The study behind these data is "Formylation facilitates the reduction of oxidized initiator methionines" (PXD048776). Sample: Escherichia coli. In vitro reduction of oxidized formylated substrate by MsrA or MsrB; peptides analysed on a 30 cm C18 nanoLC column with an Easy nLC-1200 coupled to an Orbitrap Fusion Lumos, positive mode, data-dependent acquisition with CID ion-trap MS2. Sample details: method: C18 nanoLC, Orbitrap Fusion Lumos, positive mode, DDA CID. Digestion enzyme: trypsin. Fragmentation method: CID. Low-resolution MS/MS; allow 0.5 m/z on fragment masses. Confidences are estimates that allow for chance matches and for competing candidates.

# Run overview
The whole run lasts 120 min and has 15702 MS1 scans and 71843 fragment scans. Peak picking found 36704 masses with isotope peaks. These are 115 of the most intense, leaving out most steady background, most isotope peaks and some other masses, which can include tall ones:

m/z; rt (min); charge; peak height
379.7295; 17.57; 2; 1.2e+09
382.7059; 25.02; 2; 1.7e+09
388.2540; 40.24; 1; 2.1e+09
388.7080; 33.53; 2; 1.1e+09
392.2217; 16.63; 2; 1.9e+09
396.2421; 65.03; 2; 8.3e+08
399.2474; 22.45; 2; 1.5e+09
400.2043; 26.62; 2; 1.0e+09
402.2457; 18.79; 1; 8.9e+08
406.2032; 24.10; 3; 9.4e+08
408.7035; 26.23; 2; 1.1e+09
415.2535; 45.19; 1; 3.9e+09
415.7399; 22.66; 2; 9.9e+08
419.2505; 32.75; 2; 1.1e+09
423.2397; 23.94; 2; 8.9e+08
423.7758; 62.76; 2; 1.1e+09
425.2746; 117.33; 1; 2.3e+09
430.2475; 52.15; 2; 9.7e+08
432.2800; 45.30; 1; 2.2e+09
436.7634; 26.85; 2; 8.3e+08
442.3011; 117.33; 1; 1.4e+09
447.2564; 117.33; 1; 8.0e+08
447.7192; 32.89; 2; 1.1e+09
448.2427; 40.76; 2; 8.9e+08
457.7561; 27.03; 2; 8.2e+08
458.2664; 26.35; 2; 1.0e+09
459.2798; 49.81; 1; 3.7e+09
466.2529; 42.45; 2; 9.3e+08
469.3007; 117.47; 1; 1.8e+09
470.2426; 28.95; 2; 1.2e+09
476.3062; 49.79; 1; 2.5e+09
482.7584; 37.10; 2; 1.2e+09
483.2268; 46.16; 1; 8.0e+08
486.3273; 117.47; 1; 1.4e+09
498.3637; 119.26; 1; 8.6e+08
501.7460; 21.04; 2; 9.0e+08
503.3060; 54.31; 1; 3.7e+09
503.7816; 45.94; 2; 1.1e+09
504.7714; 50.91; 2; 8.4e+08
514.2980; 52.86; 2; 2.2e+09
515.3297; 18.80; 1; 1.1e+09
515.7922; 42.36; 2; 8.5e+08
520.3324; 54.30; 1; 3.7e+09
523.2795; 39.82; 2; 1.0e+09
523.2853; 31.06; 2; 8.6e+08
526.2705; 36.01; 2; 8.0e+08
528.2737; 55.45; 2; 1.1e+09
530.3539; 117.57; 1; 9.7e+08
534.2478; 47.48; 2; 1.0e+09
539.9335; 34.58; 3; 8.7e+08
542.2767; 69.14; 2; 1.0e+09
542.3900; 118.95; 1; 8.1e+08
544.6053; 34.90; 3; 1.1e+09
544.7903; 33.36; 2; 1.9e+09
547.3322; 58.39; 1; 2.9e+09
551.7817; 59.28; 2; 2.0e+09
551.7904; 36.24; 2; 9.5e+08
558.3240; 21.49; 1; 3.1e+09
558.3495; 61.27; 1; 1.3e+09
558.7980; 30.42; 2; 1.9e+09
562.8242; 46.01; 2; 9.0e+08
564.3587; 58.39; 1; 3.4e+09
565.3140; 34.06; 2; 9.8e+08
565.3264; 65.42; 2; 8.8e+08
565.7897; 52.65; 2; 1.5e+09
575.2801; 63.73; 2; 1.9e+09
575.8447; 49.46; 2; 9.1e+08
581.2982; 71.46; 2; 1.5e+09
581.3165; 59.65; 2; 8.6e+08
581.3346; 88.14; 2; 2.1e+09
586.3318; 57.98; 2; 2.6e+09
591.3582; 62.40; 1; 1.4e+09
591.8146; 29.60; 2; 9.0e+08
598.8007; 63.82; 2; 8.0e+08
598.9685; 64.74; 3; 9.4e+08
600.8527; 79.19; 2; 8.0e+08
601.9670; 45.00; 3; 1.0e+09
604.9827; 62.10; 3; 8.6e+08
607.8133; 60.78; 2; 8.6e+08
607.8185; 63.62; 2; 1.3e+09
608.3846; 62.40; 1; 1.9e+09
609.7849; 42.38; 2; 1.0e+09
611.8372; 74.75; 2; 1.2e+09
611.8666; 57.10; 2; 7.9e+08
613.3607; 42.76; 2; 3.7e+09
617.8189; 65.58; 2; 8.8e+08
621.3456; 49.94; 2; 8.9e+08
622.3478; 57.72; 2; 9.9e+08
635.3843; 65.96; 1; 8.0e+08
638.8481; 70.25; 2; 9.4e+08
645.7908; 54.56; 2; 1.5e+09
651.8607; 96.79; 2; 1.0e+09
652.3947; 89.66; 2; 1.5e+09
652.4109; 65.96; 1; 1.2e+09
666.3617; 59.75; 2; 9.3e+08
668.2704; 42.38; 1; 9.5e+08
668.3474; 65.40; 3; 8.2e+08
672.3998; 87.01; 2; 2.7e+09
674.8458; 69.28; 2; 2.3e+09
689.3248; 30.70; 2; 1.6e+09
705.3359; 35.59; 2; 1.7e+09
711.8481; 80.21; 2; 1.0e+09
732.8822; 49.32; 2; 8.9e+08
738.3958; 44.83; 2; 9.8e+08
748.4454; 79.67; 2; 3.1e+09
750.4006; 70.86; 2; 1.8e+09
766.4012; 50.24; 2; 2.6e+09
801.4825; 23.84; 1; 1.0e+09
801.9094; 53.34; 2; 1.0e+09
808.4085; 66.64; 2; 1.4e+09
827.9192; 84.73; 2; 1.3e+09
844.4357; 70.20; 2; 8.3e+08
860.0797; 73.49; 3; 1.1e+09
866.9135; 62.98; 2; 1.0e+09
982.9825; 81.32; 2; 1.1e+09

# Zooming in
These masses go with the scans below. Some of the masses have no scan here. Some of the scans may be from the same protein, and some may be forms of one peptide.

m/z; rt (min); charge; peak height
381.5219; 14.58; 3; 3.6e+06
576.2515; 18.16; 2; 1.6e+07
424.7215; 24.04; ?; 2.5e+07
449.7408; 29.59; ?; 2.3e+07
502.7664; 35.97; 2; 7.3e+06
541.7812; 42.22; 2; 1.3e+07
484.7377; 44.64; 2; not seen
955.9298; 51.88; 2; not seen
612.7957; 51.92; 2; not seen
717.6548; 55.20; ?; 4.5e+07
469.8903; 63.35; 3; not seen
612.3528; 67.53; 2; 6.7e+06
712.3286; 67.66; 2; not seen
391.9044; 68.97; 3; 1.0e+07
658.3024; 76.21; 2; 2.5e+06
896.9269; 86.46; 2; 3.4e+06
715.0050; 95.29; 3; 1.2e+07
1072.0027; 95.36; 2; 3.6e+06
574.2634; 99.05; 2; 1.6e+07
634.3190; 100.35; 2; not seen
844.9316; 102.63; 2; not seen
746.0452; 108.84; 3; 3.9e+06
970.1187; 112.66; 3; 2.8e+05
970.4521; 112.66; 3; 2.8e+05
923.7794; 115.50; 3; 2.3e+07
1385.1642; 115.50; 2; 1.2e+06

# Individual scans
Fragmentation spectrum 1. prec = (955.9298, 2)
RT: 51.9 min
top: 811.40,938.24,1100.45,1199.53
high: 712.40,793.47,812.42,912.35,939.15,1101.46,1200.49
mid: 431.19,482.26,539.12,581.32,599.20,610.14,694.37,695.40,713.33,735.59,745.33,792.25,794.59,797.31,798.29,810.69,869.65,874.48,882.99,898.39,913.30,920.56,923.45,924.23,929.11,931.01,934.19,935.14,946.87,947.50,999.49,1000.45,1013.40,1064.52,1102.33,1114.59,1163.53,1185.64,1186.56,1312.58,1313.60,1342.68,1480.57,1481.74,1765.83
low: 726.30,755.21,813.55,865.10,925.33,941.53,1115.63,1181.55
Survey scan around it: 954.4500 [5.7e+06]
Candidate: LTDTPAIVSTDADEM(ox)STQ
ID confidence: 99%
Source protein: Chaperone protein HtpG (htpG, P0A6Z5)
Peak identities:
1100.45,y(10)
811.40,b(8)
1199.53,y(11)
1101.46,y(10) isotope
812.42,b(8) isotope
712.40,b(7)
912.35,y(8)
1200.49,y(11) isotope
793.47,b(8)-H2O
694.37,b(7)-H2O
999.49,b(10)
1480.57,y(14)
1481.74,y(14) isotope
713.33,b(7) isotope
946.87,prec-H2O²⁺
1185.64,b(12)
1312.58,y(12)
1000.45,b(10) isotope
599.20,b(6)
431.19,b(4)
482.26,y(4)
1013.40,y(9)
1186.56,b(12) isotope
794.59,b(8)-H2O isotope
797.31,y(7)
1313.60,y(12) isotope
898.39,b(9)
581.32,b(6)-H2O
913.30,y(8) isotope
1114.59,b(11)
1181.55,y(11)-H2O
726.30,y(6)

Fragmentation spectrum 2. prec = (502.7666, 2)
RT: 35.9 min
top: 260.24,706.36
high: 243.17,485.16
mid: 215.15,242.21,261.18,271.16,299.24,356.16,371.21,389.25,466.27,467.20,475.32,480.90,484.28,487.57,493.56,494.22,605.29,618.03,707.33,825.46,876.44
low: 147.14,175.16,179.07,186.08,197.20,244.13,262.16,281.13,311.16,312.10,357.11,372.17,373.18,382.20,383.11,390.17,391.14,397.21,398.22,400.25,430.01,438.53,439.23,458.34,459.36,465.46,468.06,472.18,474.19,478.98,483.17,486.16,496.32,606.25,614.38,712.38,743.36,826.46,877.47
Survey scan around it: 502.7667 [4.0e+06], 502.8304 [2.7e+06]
Candidate: AGGITTLEDK
ID confidence: 99%
Source protein: Altronate dehydratase (uxaA, P42604)
Peak identities:
706.36,y(6)
271.16,a(4)
707.33,y(6) isotope
493.56,prec-H2O²⁺
299.24,b(4)
605.29,y(5)
876.44,y(8)
281.13,b(4)-H2O
147.14,y(1)
877.47,y(8) isotope
400.25,b(5)
382.20,b(5)-H2O
606.25,y(5) isotope
743.36,b(8)
483.17,b(6)-H2O
186.08,b(3)
614.38,b(7)

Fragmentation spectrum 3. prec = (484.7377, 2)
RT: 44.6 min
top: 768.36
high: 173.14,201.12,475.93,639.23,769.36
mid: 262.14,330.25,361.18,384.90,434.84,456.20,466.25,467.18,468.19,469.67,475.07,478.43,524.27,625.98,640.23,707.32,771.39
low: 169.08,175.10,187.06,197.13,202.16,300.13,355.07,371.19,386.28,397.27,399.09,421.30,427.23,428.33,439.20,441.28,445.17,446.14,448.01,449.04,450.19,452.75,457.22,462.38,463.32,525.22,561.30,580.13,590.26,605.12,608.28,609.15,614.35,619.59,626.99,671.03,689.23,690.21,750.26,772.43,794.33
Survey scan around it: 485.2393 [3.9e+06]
Candidate: SLEDYVSR
ID confidence: 99%
Source protein: Chaperone protein HtpG (htpG, P0A6Z5)
Peak identities:
768.36,y(6)
769.36,y(6) isotope
173.14,a(2)
475.93,prec-H2O²⁺
639.23,y(5)
201.12,b(2)
262.14,y(2)
361.18,y(3)
640.23,y(5) isotope
384.90,y(6)²⁺
330.25,b(3)
524.27,y(4)
707.32,b(6)
608.28,b(5)
445.17,b(4)
590.26,b(5)-H2O
794.33,b(7)
525.22,y(4) isotope
175.10,y(1)
609.15,b(5) isotope
427.23,b(4)-H2O
689.23,b(6)-H2O
446.14,b(4) isotope

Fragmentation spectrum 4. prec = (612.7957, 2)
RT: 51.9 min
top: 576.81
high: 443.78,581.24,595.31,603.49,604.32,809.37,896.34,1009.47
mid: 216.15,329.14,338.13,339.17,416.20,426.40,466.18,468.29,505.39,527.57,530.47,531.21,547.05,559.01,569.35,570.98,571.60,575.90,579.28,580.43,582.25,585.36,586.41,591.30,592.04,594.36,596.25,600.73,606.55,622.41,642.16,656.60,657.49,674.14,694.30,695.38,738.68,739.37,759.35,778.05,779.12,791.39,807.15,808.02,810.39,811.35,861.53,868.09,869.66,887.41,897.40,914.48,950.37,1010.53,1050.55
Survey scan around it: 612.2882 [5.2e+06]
Candidate: TNLSDLDQYR
ID confidence: 99%
Source protein: Altronate dehydratase (uxaA, P42604)
Peak identities:
896.34,y(7)
581.24,y(4)
809.37,y(6)
1009.47,y(8)
694.30,y(5)
791.39,y(6)-H2O
897.40,y(7) isotope
216.15,b(2)
1010.53,y(8) isotope
338.13,y(2)
582.25,y(4) isotope
329.14,b(3)
531.21,b(5)
466.18,y(3)
759.35,b(7)
505.39,y(8)²⁺
887.41,b(8)
695.38,y(5) isotope
1050.55,b(9)
416.20,b(4)

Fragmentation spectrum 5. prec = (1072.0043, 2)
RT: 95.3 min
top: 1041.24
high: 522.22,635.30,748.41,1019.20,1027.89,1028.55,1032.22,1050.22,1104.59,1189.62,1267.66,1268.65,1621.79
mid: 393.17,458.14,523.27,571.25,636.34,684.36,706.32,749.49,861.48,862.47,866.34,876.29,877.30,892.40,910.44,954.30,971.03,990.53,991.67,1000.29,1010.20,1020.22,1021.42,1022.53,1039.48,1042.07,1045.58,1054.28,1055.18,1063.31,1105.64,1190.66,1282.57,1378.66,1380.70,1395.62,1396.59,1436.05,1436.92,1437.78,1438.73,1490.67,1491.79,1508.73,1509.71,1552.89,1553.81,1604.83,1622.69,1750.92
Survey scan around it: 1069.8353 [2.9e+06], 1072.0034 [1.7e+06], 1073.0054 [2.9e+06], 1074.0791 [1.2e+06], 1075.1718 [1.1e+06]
Candidate: ADQEFDGLYNELLLEM(ox)AR
ID confidence: 99%
Source protein: Polyphosphate kinase (ppk, P0A7B2)
Peak identities:
1267.66,y(10)
635.30,y(5)
1268.65,y(10) isotope
1104.59,y(9)
748.41,y(6)
522.22,y(4)
1621.79,b(14)
1039.48,b(9)
1105.64,y(9) isotope
1508.73,b(13)
1438.73,y(12) isotope
1437.78,y(12)
861.48,y(7)
1509.71,b(13) isotope
1622.69,b(14) isotope
876.29,b(8)
990.53,y(8)
1750.92,b(15)
1063.31,prec-H2O²⁺
636.34,y(5) isotope
1552.89,y(13)
991.67,y(8) isotope
749.49,y(6) isotope
1553.81,y(13) isotope
1395.62,b(12)
393.17,y(3)
706.32,b(6)
1396.59,b(12) isotope
862.47,y(7) isotope
1604.83,b(14)-NH3
1378.66,b(12)-NH3
1380.70,y(11)
1022.53,b(9)-NH3
1490.67,b(13)-H2O
1282.57,b(11)
523.27,y(4) isotope

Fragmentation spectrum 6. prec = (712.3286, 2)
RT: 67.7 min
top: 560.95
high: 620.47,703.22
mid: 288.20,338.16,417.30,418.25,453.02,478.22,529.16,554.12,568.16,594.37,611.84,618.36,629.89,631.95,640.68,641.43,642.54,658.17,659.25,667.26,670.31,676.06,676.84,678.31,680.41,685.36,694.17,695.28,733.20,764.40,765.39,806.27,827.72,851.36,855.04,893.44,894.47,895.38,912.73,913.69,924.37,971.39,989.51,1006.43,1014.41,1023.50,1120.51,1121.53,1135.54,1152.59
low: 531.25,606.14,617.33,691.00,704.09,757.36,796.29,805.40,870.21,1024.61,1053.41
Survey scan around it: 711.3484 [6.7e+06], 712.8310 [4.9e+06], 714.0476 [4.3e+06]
Candidate: AIWEQELTDM(diox)R
ID confidence: 90%
Source protein: Aspartate aminotransferase (aspC, P00509)
Peak identities:
620.47,y(9)²⁺
703.22,prec-H2O²⁺
554.12,y(4)
971.39,b(8)
924.37,y(7)
338.16,y(2)
667.26,y(5)
757.36,b(6)
1053.41,y(8)
796.29,y(6)

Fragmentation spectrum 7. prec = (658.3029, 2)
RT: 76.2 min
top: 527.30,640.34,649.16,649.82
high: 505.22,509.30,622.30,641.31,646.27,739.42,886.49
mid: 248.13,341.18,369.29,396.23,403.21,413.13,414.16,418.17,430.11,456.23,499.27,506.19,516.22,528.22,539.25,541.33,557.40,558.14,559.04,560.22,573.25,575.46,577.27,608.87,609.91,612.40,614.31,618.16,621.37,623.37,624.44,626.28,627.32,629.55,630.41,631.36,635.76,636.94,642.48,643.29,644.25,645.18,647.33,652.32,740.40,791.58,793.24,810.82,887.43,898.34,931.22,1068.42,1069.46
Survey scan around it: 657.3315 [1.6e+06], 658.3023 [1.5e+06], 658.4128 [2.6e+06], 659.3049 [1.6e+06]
Candidate: (pyro)-QNGM(ox)FSFSGLTK
ID confidence: 99%
Source protein: Aspartate aminotransferase (aspC, P00509)
Peak identities:
649.16,prec-H2O²⁺
739.42,y(7)
886.49,y(8)
646.27,b(6)-H2O
505.22,y(5)
577.27,b(5)
430.11,b(4)
652.32,y(6)
1068.42,b(10)
740.40,y(7) isotope
793.24,b(7)-H2O
887.43,y(8) isotope
418.17,y(4)
647.33,b(6)-H2O isotope
413.13,b(4)-NH3
898.34,b(8)
248.13,y(2)
1069.46,b(10) isotope
506.19,y(5) isotope

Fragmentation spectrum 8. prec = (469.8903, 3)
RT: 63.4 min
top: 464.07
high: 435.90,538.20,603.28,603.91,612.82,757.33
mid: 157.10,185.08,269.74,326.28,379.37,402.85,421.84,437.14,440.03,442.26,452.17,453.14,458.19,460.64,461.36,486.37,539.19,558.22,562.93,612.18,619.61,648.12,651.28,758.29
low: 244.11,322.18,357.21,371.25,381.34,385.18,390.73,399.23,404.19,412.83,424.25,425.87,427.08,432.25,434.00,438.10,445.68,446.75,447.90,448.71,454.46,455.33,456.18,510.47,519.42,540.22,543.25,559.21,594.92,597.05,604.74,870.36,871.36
Against scan 6, the neutral mass is about 15.99 Da lighter. The peaks in common include scan 6's b(6). Moved by the same mass, divided by the ion's charge: scan 6's y(2) to 322.18, y(4) to 538.20, y(5) to 651.28, y(9)²⁺ to 612.18.
Candidate: AIWEQELTDM(ox)R
ID confidence: 99%
Source protein: Aspartate aminotransferase (aspC, P00509)
Peak identities:
464.07,prec-H2O³⁺
538.20,y(4)
435.90,b(7)²⁺
603.28,y(9)-H2O²⁺
757.33,b(6)
612.18,y(9)²⁺
486.37,b(8)²⁺
185.08,b(2)
539.19,y(4) isotope
758.29,b(6) isotope
269.74,y(4)²⁺
326.28,y(5)²⁺
651.28,y(5)
371.25,b(3)
519.42,y(8)²⁺
390.73,y(6)²⁺
870.36,b(7)
322.18,y(2)

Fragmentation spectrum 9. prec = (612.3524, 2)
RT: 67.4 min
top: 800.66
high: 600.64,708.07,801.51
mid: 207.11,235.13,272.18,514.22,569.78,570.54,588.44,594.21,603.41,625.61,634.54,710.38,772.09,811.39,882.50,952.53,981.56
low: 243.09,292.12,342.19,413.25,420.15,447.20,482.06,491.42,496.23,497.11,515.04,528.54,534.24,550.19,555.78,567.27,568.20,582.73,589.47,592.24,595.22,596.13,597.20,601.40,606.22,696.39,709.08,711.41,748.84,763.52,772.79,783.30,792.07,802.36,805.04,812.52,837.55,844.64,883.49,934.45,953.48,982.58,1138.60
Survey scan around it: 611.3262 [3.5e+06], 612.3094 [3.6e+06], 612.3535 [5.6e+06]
Candidate: IEVATPLLDPR
ID confidence: 99%
Source protein: Polyphosphate kinase (ppk, P0A7B2)
Peak identities:
710.38,y(6)
603.41,prec-H2O²⁺
952.53,b(9)
272.18,y(2)
981.56,y(9)
811.39,y(7)
514.22,b(5)
882.50,y(8)
711.41,y(6) isotope
496.23,b(5)-H2O
953.48,b(9) isotope
555.78,y(10)²⁺
696.39,a(7)
883.49,y(8) isotope
491.42,y(9)²⁺
342.19,b(3)
243.09,b(2)
982.58,y(9) isotope
812.52,y(7) isotope
934.45,b(9)-H2O
837.55,b(8)
497.11,b(5)-H2O isotope
413.25,b(4)

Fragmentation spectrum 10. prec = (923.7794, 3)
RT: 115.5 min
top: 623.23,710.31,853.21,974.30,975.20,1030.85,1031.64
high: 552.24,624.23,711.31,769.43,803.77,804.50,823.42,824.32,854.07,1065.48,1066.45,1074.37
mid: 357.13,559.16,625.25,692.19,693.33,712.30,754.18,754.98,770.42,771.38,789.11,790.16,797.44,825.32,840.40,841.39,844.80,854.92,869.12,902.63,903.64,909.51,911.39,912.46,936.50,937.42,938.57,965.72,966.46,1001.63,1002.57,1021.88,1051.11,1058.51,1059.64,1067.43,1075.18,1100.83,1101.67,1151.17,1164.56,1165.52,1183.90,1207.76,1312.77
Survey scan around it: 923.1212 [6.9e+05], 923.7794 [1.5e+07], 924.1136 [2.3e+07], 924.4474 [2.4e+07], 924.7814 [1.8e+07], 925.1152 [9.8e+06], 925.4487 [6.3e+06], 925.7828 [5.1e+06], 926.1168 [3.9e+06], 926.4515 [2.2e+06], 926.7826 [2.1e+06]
Candidate: DQIIEAVAAMSVM(diox)DVVELISAM(ox)EEK
ID confidence: 55%
Other contenders: DQIIEAVAAM(diox)SVMDVVELISAM(ox)EEK [35%]; another sequence or form [10%]
Source protein: Large ribosomal subunit protein bL12 (rplL, P0A7K4)
Peak identities, assuming the first:
710.31,y(6)
974.30,b(18)²⁺
1030.85,b(19)²⁺
623.23,y(5)
853.21,b(16)²⁺
1074.37,b(20)²⁺
711.31,y(6) isotope
1065.48,y(9)
823.42,y(7)
769.43,b(7)
803.77,b(15)²⁺
1066.45,y(9) isotope
552.24,y(4)
824.32,y(7) isotope
624.23,y(5) isotope
840.40,b(8)
1164.56,y(10)
936.50,y(8)
965.72,y(17)²⁺
770.42,b(7) isotope
937.42,y(8) isotope
841.39,b(8) isotope
1165.52,y(10) isotope
754.18,b(14)²⁺
693.33,y(6)-NH3
911.39,b(9)
692.19,y(6)-H2O
357.13,b(3)

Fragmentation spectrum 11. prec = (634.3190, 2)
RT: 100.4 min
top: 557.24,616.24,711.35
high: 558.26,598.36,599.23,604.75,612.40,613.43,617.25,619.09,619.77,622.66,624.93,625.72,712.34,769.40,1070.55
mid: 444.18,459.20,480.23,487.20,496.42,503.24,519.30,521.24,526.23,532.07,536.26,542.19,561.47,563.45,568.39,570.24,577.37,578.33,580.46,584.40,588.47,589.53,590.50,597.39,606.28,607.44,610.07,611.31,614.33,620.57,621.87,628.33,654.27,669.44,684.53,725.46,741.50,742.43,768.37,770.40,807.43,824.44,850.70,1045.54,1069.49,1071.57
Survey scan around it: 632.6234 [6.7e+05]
Candidate: DSQLIGQFGVGF
ID confidence: 55%
Other contenders: another sequence or form [45%]
Source protein: Chaperone protein HtpG (htpG, P0A6Z5), if the peptide is right
Peak identities:
711.35,y(7)
557.24,b(5)
624.93,prec-H2O²⁺
712.34,y(7) isotope
558.26,b(5) isotope
742.43,b(7)
444.18,b(4)
526.23,y(5)
654.27,y(6)
1045.54,b(10)
597.39,b(6)-NH3
824.44,y(8)
725.46,b(7)-NH3

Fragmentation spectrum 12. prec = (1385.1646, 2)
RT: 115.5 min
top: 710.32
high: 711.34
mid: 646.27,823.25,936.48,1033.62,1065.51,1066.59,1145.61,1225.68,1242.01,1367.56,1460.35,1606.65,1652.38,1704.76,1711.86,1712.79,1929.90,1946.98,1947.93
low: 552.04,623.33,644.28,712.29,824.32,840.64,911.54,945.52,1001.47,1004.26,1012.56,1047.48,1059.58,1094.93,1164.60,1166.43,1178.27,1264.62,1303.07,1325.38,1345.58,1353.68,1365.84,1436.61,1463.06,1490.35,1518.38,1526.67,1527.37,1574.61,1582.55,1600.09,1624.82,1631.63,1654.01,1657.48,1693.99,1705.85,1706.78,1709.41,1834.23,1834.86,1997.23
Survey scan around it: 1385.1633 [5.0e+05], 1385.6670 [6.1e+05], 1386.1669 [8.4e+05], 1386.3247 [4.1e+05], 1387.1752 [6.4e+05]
Candidate: DQIIEAVAAMSVM(diox)DVVELISAM(ox)EEK
ID confidence: 30%
Other contenders: DQIIEAVAAM(diox)SVMDVVELISAM(ox)EEK [10%]; another sequence or form [60%]
Source protein: Large ribosomal subunit protein bL12 (rplL, P0A7K4), if the peptide is right
Peak identities, assuming the first:
710.32,y(6)
711.34,y(6) isotope
1065.51,y(9)
1946.98,b(18)
936.48,y(8)
1704.76,b(16)
1066.59,y(9) isotope
1947.93,b(18) isotope
1705.85,b(16) isotope
1164.60,y(10)
911.54,b(9)
623.33,y(5)
1047.48,y(9)-H2O

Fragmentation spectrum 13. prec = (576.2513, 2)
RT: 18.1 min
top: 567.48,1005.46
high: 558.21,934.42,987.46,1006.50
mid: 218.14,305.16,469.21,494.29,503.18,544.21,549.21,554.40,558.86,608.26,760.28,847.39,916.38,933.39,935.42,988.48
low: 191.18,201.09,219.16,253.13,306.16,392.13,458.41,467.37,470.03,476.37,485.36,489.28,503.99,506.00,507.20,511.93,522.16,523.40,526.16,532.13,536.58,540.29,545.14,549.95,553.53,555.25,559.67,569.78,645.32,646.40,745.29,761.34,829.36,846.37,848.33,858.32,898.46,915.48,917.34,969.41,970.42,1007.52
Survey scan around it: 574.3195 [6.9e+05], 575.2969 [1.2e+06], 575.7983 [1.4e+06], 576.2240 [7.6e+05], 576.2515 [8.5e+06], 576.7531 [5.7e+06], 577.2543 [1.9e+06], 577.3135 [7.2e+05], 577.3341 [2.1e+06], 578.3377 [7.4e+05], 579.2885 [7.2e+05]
Candidate: FASTHTDSSAQ
ID confidence: 99%
Source protein: Chaperone protein HtpG (htpG, P0A6Z5)
Peak identities:
1005.46,b(10)
567.48,prec-H2O²⁺
1006.50,b(10) isotope
987.46,b(10)-H2O or y(10)-NH3
934.42,b(9)
933.39,y(9)
847.39,b(8)
760.28,b(7)
218.14,y(2)
544.21,b(5)
935.42,b(9) isotope
608.26,y(6)
305.16,y(3)
219.16,b(2)
848.33,b(8) isotope
489.28,y(5)-H2O
645.32,b(6)
392.13,y(4)
467.37,y(9)²⁺
846.37,y(8)
761.34,b(7) isotope
191.18,a(2)
745.29,y(7)
507.20,y(5)
646.40,b(6) isotope

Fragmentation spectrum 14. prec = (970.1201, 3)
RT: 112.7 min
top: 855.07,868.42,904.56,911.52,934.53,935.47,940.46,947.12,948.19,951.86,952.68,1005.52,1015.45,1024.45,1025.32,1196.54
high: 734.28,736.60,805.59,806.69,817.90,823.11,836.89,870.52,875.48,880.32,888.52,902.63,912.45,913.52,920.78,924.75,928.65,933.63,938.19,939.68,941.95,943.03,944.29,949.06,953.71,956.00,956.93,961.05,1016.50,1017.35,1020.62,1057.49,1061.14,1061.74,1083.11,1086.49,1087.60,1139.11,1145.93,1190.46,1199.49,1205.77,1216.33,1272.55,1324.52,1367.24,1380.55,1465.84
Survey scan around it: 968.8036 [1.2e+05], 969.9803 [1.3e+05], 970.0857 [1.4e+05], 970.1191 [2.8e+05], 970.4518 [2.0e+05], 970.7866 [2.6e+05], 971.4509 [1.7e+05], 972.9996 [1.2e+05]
Candidate: EGEGYTTDETLLASQILAFC(cam)EGM(ox)LSR isolated at M+1
ID confidence: 90%
Source protein: Nucleoid occlusion factor SlmA (slmA, Q8X580)
Peak identities:
855.07,b(16)²⁺
947.12,b(18)²⁺
1015.45,y(8)
911.52,b(17)²⁺
868.42,y(7)
1196.54,b(11)
1199.49,y(10)
1367.24,b(25)²⁺
1016.50,y(8) isotope
1086.49,y(9)
1020.62,b(19)²⁺
1087.60,y(9) isotope
938.19,b(18)-H2O²⁺
1380.55,b(13)
734.28,b(14)²⁺

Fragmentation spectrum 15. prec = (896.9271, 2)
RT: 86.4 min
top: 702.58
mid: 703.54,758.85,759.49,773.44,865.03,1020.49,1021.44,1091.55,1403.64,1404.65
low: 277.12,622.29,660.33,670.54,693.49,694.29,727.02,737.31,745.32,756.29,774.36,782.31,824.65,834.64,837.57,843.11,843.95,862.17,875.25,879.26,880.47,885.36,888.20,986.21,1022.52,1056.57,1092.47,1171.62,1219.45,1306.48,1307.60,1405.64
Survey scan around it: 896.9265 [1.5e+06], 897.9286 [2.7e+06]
Candidate: LYIPSQAPWDM(ox)WNR
ID confidence: 99%
Source protein: Chaperone protein HtpG (htpG, P0A6Z5)
Peak identities:
702.58,y(11)²⁺ or b(6)
1020.49,y(7)
1403.64,y(11)
758.85,y(12)²⁺
1404.65,y(11) isotope
1091.55,y(8)
1021.44,y(7) isotope
773.44,b(7)
1092.47,y(8) isotope
622.29,y(4)
693.49,y(11)-H2O²⁺
774.36,b(7) isotope
756.29,b(7)-NH3
737.31,y(5)
1171.62,b(10)
1056.57,b(9)

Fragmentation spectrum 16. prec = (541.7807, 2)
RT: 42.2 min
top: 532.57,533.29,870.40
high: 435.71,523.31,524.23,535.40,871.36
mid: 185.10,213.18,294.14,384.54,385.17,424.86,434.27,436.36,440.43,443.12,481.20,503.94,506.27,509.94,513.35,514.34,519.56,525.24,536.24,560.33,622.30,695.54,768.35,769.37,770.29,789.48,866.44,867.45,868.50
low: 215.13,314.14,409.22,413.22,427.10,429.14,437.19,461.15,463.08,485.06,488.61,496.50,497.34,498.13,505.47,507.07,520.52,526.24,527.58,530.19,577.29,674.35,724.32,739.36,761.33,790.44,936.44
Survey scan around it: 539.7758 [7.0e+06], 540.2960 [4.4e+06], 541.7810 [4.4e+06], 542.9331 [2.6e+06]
Candidate: LVTM(ox)VNDFK
ID confidence: 99%
Source protein: Altronate dehydratase (uxaA, P42604)
Peak identities:
532.57,prec-H2O²⁺
870.40,y(7)
435.71,y(7)²⁺
523.31,y(4)
871.36,y(7) isotope
294.14,y(2)
789.48,b(7)
213.18,b(2)
769.37,y(6)
185.10,a(2)
622.30,y(5)
506.27,y(4)-NH3
770.29,y(6) isotope
385.17,y(6)²⁺
560.33,b(5)
409.22,y(3)
790.44,b(7) isotope
314.14,b(3)
936.44,b(8)
674.35,b(6)

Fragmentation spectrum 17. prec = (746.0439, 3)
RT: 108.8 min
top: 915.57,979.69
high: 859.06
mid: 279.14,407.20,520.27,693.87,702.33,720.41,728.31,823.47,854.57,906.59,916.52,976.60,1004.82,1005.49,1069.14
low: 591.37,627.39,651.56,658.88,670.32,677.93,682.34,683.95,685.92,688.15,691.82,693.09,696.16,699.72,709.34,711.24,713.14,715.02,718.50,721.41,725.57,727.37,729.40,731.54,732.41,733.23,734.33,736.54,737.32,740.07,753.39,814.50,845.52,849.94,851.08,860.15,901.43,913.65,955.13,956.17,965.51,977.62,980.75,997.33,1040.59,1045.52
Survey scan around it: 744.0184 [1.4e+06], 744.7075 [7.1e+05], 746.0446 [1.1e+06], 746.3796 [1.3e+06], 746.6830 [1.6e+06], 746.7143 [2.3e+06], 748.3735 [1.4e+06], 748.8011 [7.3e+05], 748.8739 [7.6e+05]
Candidate: DLVVDM(ox)THFIESLEAIKPY
ID confidence: 99%
Source protein: Fumarate reductase iron-sulfur subunit (frdB, P0AC49)
Peak identities:
915.57,b(16)²⁺
979.69,b(17)²⁺
859.06,b(15)²⁺
279.14,y(2)
1004.82,y(17)²⁺
823.47,b(14)²⁺
407.20,y(3)
720.41,y(6)
520.27,y(4)
591.37,y(5)
955.13,y(16)²⁺
721.41,y(6) isotope

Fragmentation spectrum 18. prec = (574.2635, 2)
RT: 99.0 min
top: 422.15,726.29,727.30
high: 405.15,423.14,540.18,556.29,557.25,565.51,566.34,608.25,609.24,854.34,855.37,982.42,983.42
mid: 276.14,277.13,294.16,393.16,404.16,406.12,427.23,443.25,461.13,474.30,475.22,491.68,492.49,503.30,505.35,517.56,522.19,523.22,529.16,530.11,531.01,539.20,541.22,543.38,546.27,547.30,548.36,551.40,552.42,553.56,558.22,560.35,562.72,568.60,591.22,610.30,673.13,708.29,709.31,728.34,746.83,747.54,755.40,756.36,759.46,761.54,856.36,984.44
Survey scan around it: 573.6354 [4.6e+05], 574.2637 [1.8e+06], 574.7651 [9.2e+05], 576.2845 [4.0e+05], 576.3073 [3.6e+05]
Candidate: YQTFWQQF
ID confidence: 99%
Source protein: Chaperone protein HtpG (htpG, P0A6Z5)
Peak identities:
726.29,b(5)
422.15,y(3)
727.30,b(5) isotope
608.25,y(4)
540.18,b(4)
982.42,b(7)
565.51,prec-H2O²⁺
854.34,b(6)
423.14,y(3) isotope
405.15,y(3)-NH3
983.42,b(7) isotope
609.24,y(4) isotope
522.19,b(4)-H2O
541.22,b(4) isotope
294.16,y(2)
708.29,b(5)-H2O
277.13,y(2)-NH3
404.16,y(3)-H2O
276.14,y(2)-H2O
755.40,y(5)
393.16,b(3)
406.12,y(3)-NH3 isotope
591.22,y(4)-NH3

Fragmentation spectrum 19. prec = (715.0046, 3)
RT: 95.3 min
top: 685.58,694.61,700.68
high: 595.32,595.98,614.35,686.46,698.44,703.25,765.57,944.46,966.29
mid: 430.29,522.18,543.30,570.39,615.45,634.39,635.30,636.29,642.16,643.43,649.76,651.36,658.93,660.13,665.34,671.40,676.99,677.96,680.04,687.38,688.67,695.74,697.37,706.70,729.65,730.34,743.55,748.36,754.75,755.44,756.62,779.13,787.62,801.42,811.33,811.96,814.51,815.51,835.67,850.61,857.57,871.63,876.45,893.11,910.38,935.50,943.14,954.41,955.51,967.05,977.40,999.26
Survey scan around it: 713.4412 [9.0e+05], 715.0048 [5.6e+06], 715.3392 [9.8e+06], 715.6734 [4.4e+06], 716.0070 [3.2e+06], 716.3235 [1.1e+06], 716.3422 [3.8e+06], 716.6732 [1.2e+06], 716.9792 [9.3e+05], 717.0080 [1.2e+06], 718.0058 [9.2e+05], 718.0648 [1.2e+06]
The same neutral mass as scan 5, in a different charge state and at about the same time. Recurring here: that scan's b(8), y(4), y(5) and y(6).
Candidate: ADQEFDGLYNELLLEM(ox)AR
ID confidence: 90%
Source protein: Polyphosphate kinase (ppk, P0A7B2)
Peak identities:
698.44,b(12)²⁺
635.30,y(5)
522.18,y(4)
754.75,b(13)²⁺
730.34,y(6)-H2O
748.36,y(6)
634.39,y(10)²⁺
876.45,b(8)
850.61,y(14)²⁺

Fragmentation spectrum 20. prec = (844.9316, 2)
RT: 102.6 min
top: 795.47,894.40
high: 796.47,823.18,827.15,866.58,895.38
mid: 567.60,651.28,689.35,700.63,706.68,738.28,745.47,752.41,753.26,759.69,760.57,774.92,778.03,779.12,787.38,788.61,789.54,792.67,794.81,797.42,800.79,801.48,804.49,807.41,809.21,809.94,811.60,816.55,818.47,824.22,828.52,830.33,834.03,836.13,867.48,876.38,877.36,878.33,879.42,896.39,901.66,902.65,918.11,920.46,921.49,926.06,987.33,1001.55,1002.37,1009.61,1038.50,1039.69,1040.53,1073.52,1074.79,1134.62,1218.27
Candidate: M(ox)FENITAAPADPILGL
ID confidence: 50%
Other contenders: another sequence or form [50%]
Source protein: Aspartate aminotransferase (aspC, P00509), if the peptide is right
Peak identities:
795.47,y(8)
894.40,b(8)
796.47,y(8) isotope
895.38,b(8) isotope
866.58,y(9)
823.18,b(7)
867.48,y(9) isotope
877.36,b(8)-NH3
651.28,b(5)
824.22,b(7) isotope
1038.50,y(11)
752.41,b(6)
878.33,b(8)-NH3 isotope
876.38,b(8)-H2O

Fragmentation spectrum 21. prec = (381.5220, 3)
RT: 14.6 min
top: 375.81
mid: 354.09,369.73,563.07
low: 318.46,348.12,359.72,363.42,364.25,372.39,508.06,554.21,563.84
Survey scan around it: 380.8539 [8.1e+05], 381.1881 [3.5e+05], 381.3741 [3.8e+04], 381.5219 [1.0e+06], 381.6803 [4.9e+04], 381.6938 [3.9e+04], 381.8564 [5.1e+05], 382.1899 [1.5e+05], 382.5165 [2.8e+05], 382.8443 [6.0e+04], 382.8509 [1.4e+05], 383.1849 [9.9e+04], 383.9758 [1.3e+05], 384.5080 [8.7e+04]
Candidate: no reliable match

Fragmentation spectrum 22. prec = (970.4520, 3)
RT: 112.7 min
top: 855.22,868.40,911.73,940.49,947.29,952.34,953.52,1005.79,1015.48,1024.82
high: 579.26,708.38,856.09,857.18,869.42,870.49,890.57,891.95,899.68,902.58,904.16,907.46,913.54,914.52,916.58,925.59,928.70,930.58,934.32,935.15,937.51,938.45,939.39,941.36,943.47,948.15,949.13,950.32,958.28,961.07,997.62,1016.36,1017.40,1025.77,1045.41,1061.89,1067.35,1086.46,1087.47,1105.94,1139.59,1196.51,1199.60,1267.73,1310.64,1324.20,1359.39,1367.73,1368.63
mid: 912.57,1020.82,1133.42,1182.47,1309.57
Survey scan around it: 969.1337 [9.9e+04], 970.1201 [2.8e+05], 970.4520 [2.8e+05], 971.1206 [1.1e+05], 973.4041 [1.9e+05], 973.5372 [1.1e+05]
Candidate: EGEGYTTDETLLASQILAFC(cam)EGM(ox)LSR isolated at M+2
ID confidence: 85%
Other contenders: another sequence or form [15%]
Source protein: Nucleoid occlusion factor SlmA (slmA, Q8X580)
Peak identities:
855.22,b(16)²⁺
947.29,b(18)²⁺
868.40,y(7)
911.73,b(17)²⁺
1015.48,y(8)
869.42,y(7) isotope
902.58,b(17)-H2O²⁺
1016.36,y(8) isotope
1196.51,b(11)
1086.46,y(9)
579.26,y(5)
1199.60,y(10)
708.38,y(6)
1309.57,b(12)
1020.82,b(19)²⁺
1182.47,y(10)-NH3

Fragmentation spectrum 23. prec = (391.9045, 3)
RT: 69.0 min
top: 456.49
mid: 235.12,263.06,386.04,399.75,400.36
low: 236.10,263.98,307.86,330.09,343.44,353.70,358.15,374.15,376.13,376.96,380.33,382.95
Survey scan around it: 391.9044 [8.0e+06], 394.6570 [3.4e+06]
Candidate: DFLIATLKPR
ID confidence: 99%
Source protein: Fumarate reductase iron-sulfur subunit (frdB, P0AC49)
Peak identities:
456.49,y(8)²⁺
235.12,a(2)
399.75,y(7)²⁺
263.06,b(2)
400.36,y(3)
386.04,prec-H2O³⁺
343.44,y(6)²⁺
376.13,b(3)
358.15,b(3)-H2O
376.96,b(3) isotope

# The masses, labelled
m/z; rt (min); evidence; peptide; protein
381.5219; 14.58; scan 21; unassigned; -
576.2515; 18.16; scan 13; FASTHTDSSAQ; htpG
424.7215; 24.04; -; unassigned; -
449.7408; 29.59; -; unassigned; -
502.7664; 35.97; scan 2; AGGITTLEDK; uxaA
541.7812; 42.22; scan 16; LVTM(ox)VNDFK; uxaA
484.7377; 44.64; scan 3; SLEDYVSR; htpG
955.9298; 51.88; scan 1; LTDTPAIVSTDADEM(ox)STQ; htpG
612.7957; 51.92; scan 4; TNLSDLDQYR; uxaA
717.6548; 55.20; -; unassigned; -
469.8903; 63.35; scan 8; AIWEQELTDM(ox)R; aspC
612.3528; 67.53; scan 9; IEVATPLLDPR; ppk
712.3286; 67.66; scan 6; AIWEQELTDM(diox)R; aspC
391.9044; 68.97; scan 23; DFLIATLKPR; frdB
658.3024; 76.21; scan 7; (pyro)-QNGM(ox)FSFSGLTK; aspC
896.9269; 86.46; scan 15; LYIPSQAPWDM(ox)WNR; htpG
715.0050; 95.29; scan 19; ADQEFDGLYNELLLEM(ox)AR; ppk
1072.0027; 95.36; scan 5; ADQEFDGLYNELLLEM(ox)AR; ppk
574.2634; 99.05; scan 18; YQTFWQQF; htpG
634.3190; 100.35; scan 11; DSQLIGQFGVGF (uncertain); htpG, if the peptide is right
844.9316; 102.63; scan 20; M(ox)FENITAAPADPILGL (only a guess); aspC, if the peptide is right
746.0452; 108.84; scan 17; DLVVDM(ox)THFIESLEAIKPY; frdB
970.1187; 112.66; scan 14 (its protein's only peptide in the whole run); EGEGYTTDETLLASQILAFC(cam)EGM(ox)LSR isolated at M+1; slmA (rests on one peptide)
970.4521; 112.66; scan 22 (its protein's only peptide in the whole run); EGEGYTTDETLLASQILAFC(cam)EGM(ox)LSR isolated at M+2; slmA (rests on one peptide)
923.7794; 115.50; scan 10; DQIIEAVAAMSVM(diox)DVVELISAM(ox)EEK (site uncertain); rplL
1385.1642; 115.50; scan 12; DQIIEAVAAMSVM(diox)DVVELISAM(ox)EEK (only a guess); rplL, if the peptide is right

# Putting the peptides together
- Scans 1, 3, 13, 15 and 18: 5 peptides of Chaperone protein HtpG (htpG, P0A6Z5). These scans cover residues 278-291, 371-378, 402-412, 415-422 and 532-549 of its 624 residues. Scan 11 may belong here too.
- Scans 2, 4 and 16: 3 peptides of Altronate dehydratase (uxaA, P42604). These scans cover residues 82-91, 321-329 and 349-358 of its 495 residues.
- Scans 5, 9 and 19: 2 peptides of Polyphosphate kinase (ppk, P0A7B2). These scans cover residues 87-104 and 622-632 of its 688 residues.
- Scans 6, 7 and 8: 2 peptides of Aspartate aminotransferase (aspC, P00509). These scans cover residues 305-315 and 344-355 of its 396 residues. Scan 20 may belong here too.
- Scans 17 and 23: 2 peptides of Fumarate reductase iron-sulfur subunit (frdB, P0AC49). These scans cover residues 102-120 and 235-244 of its 244 residues.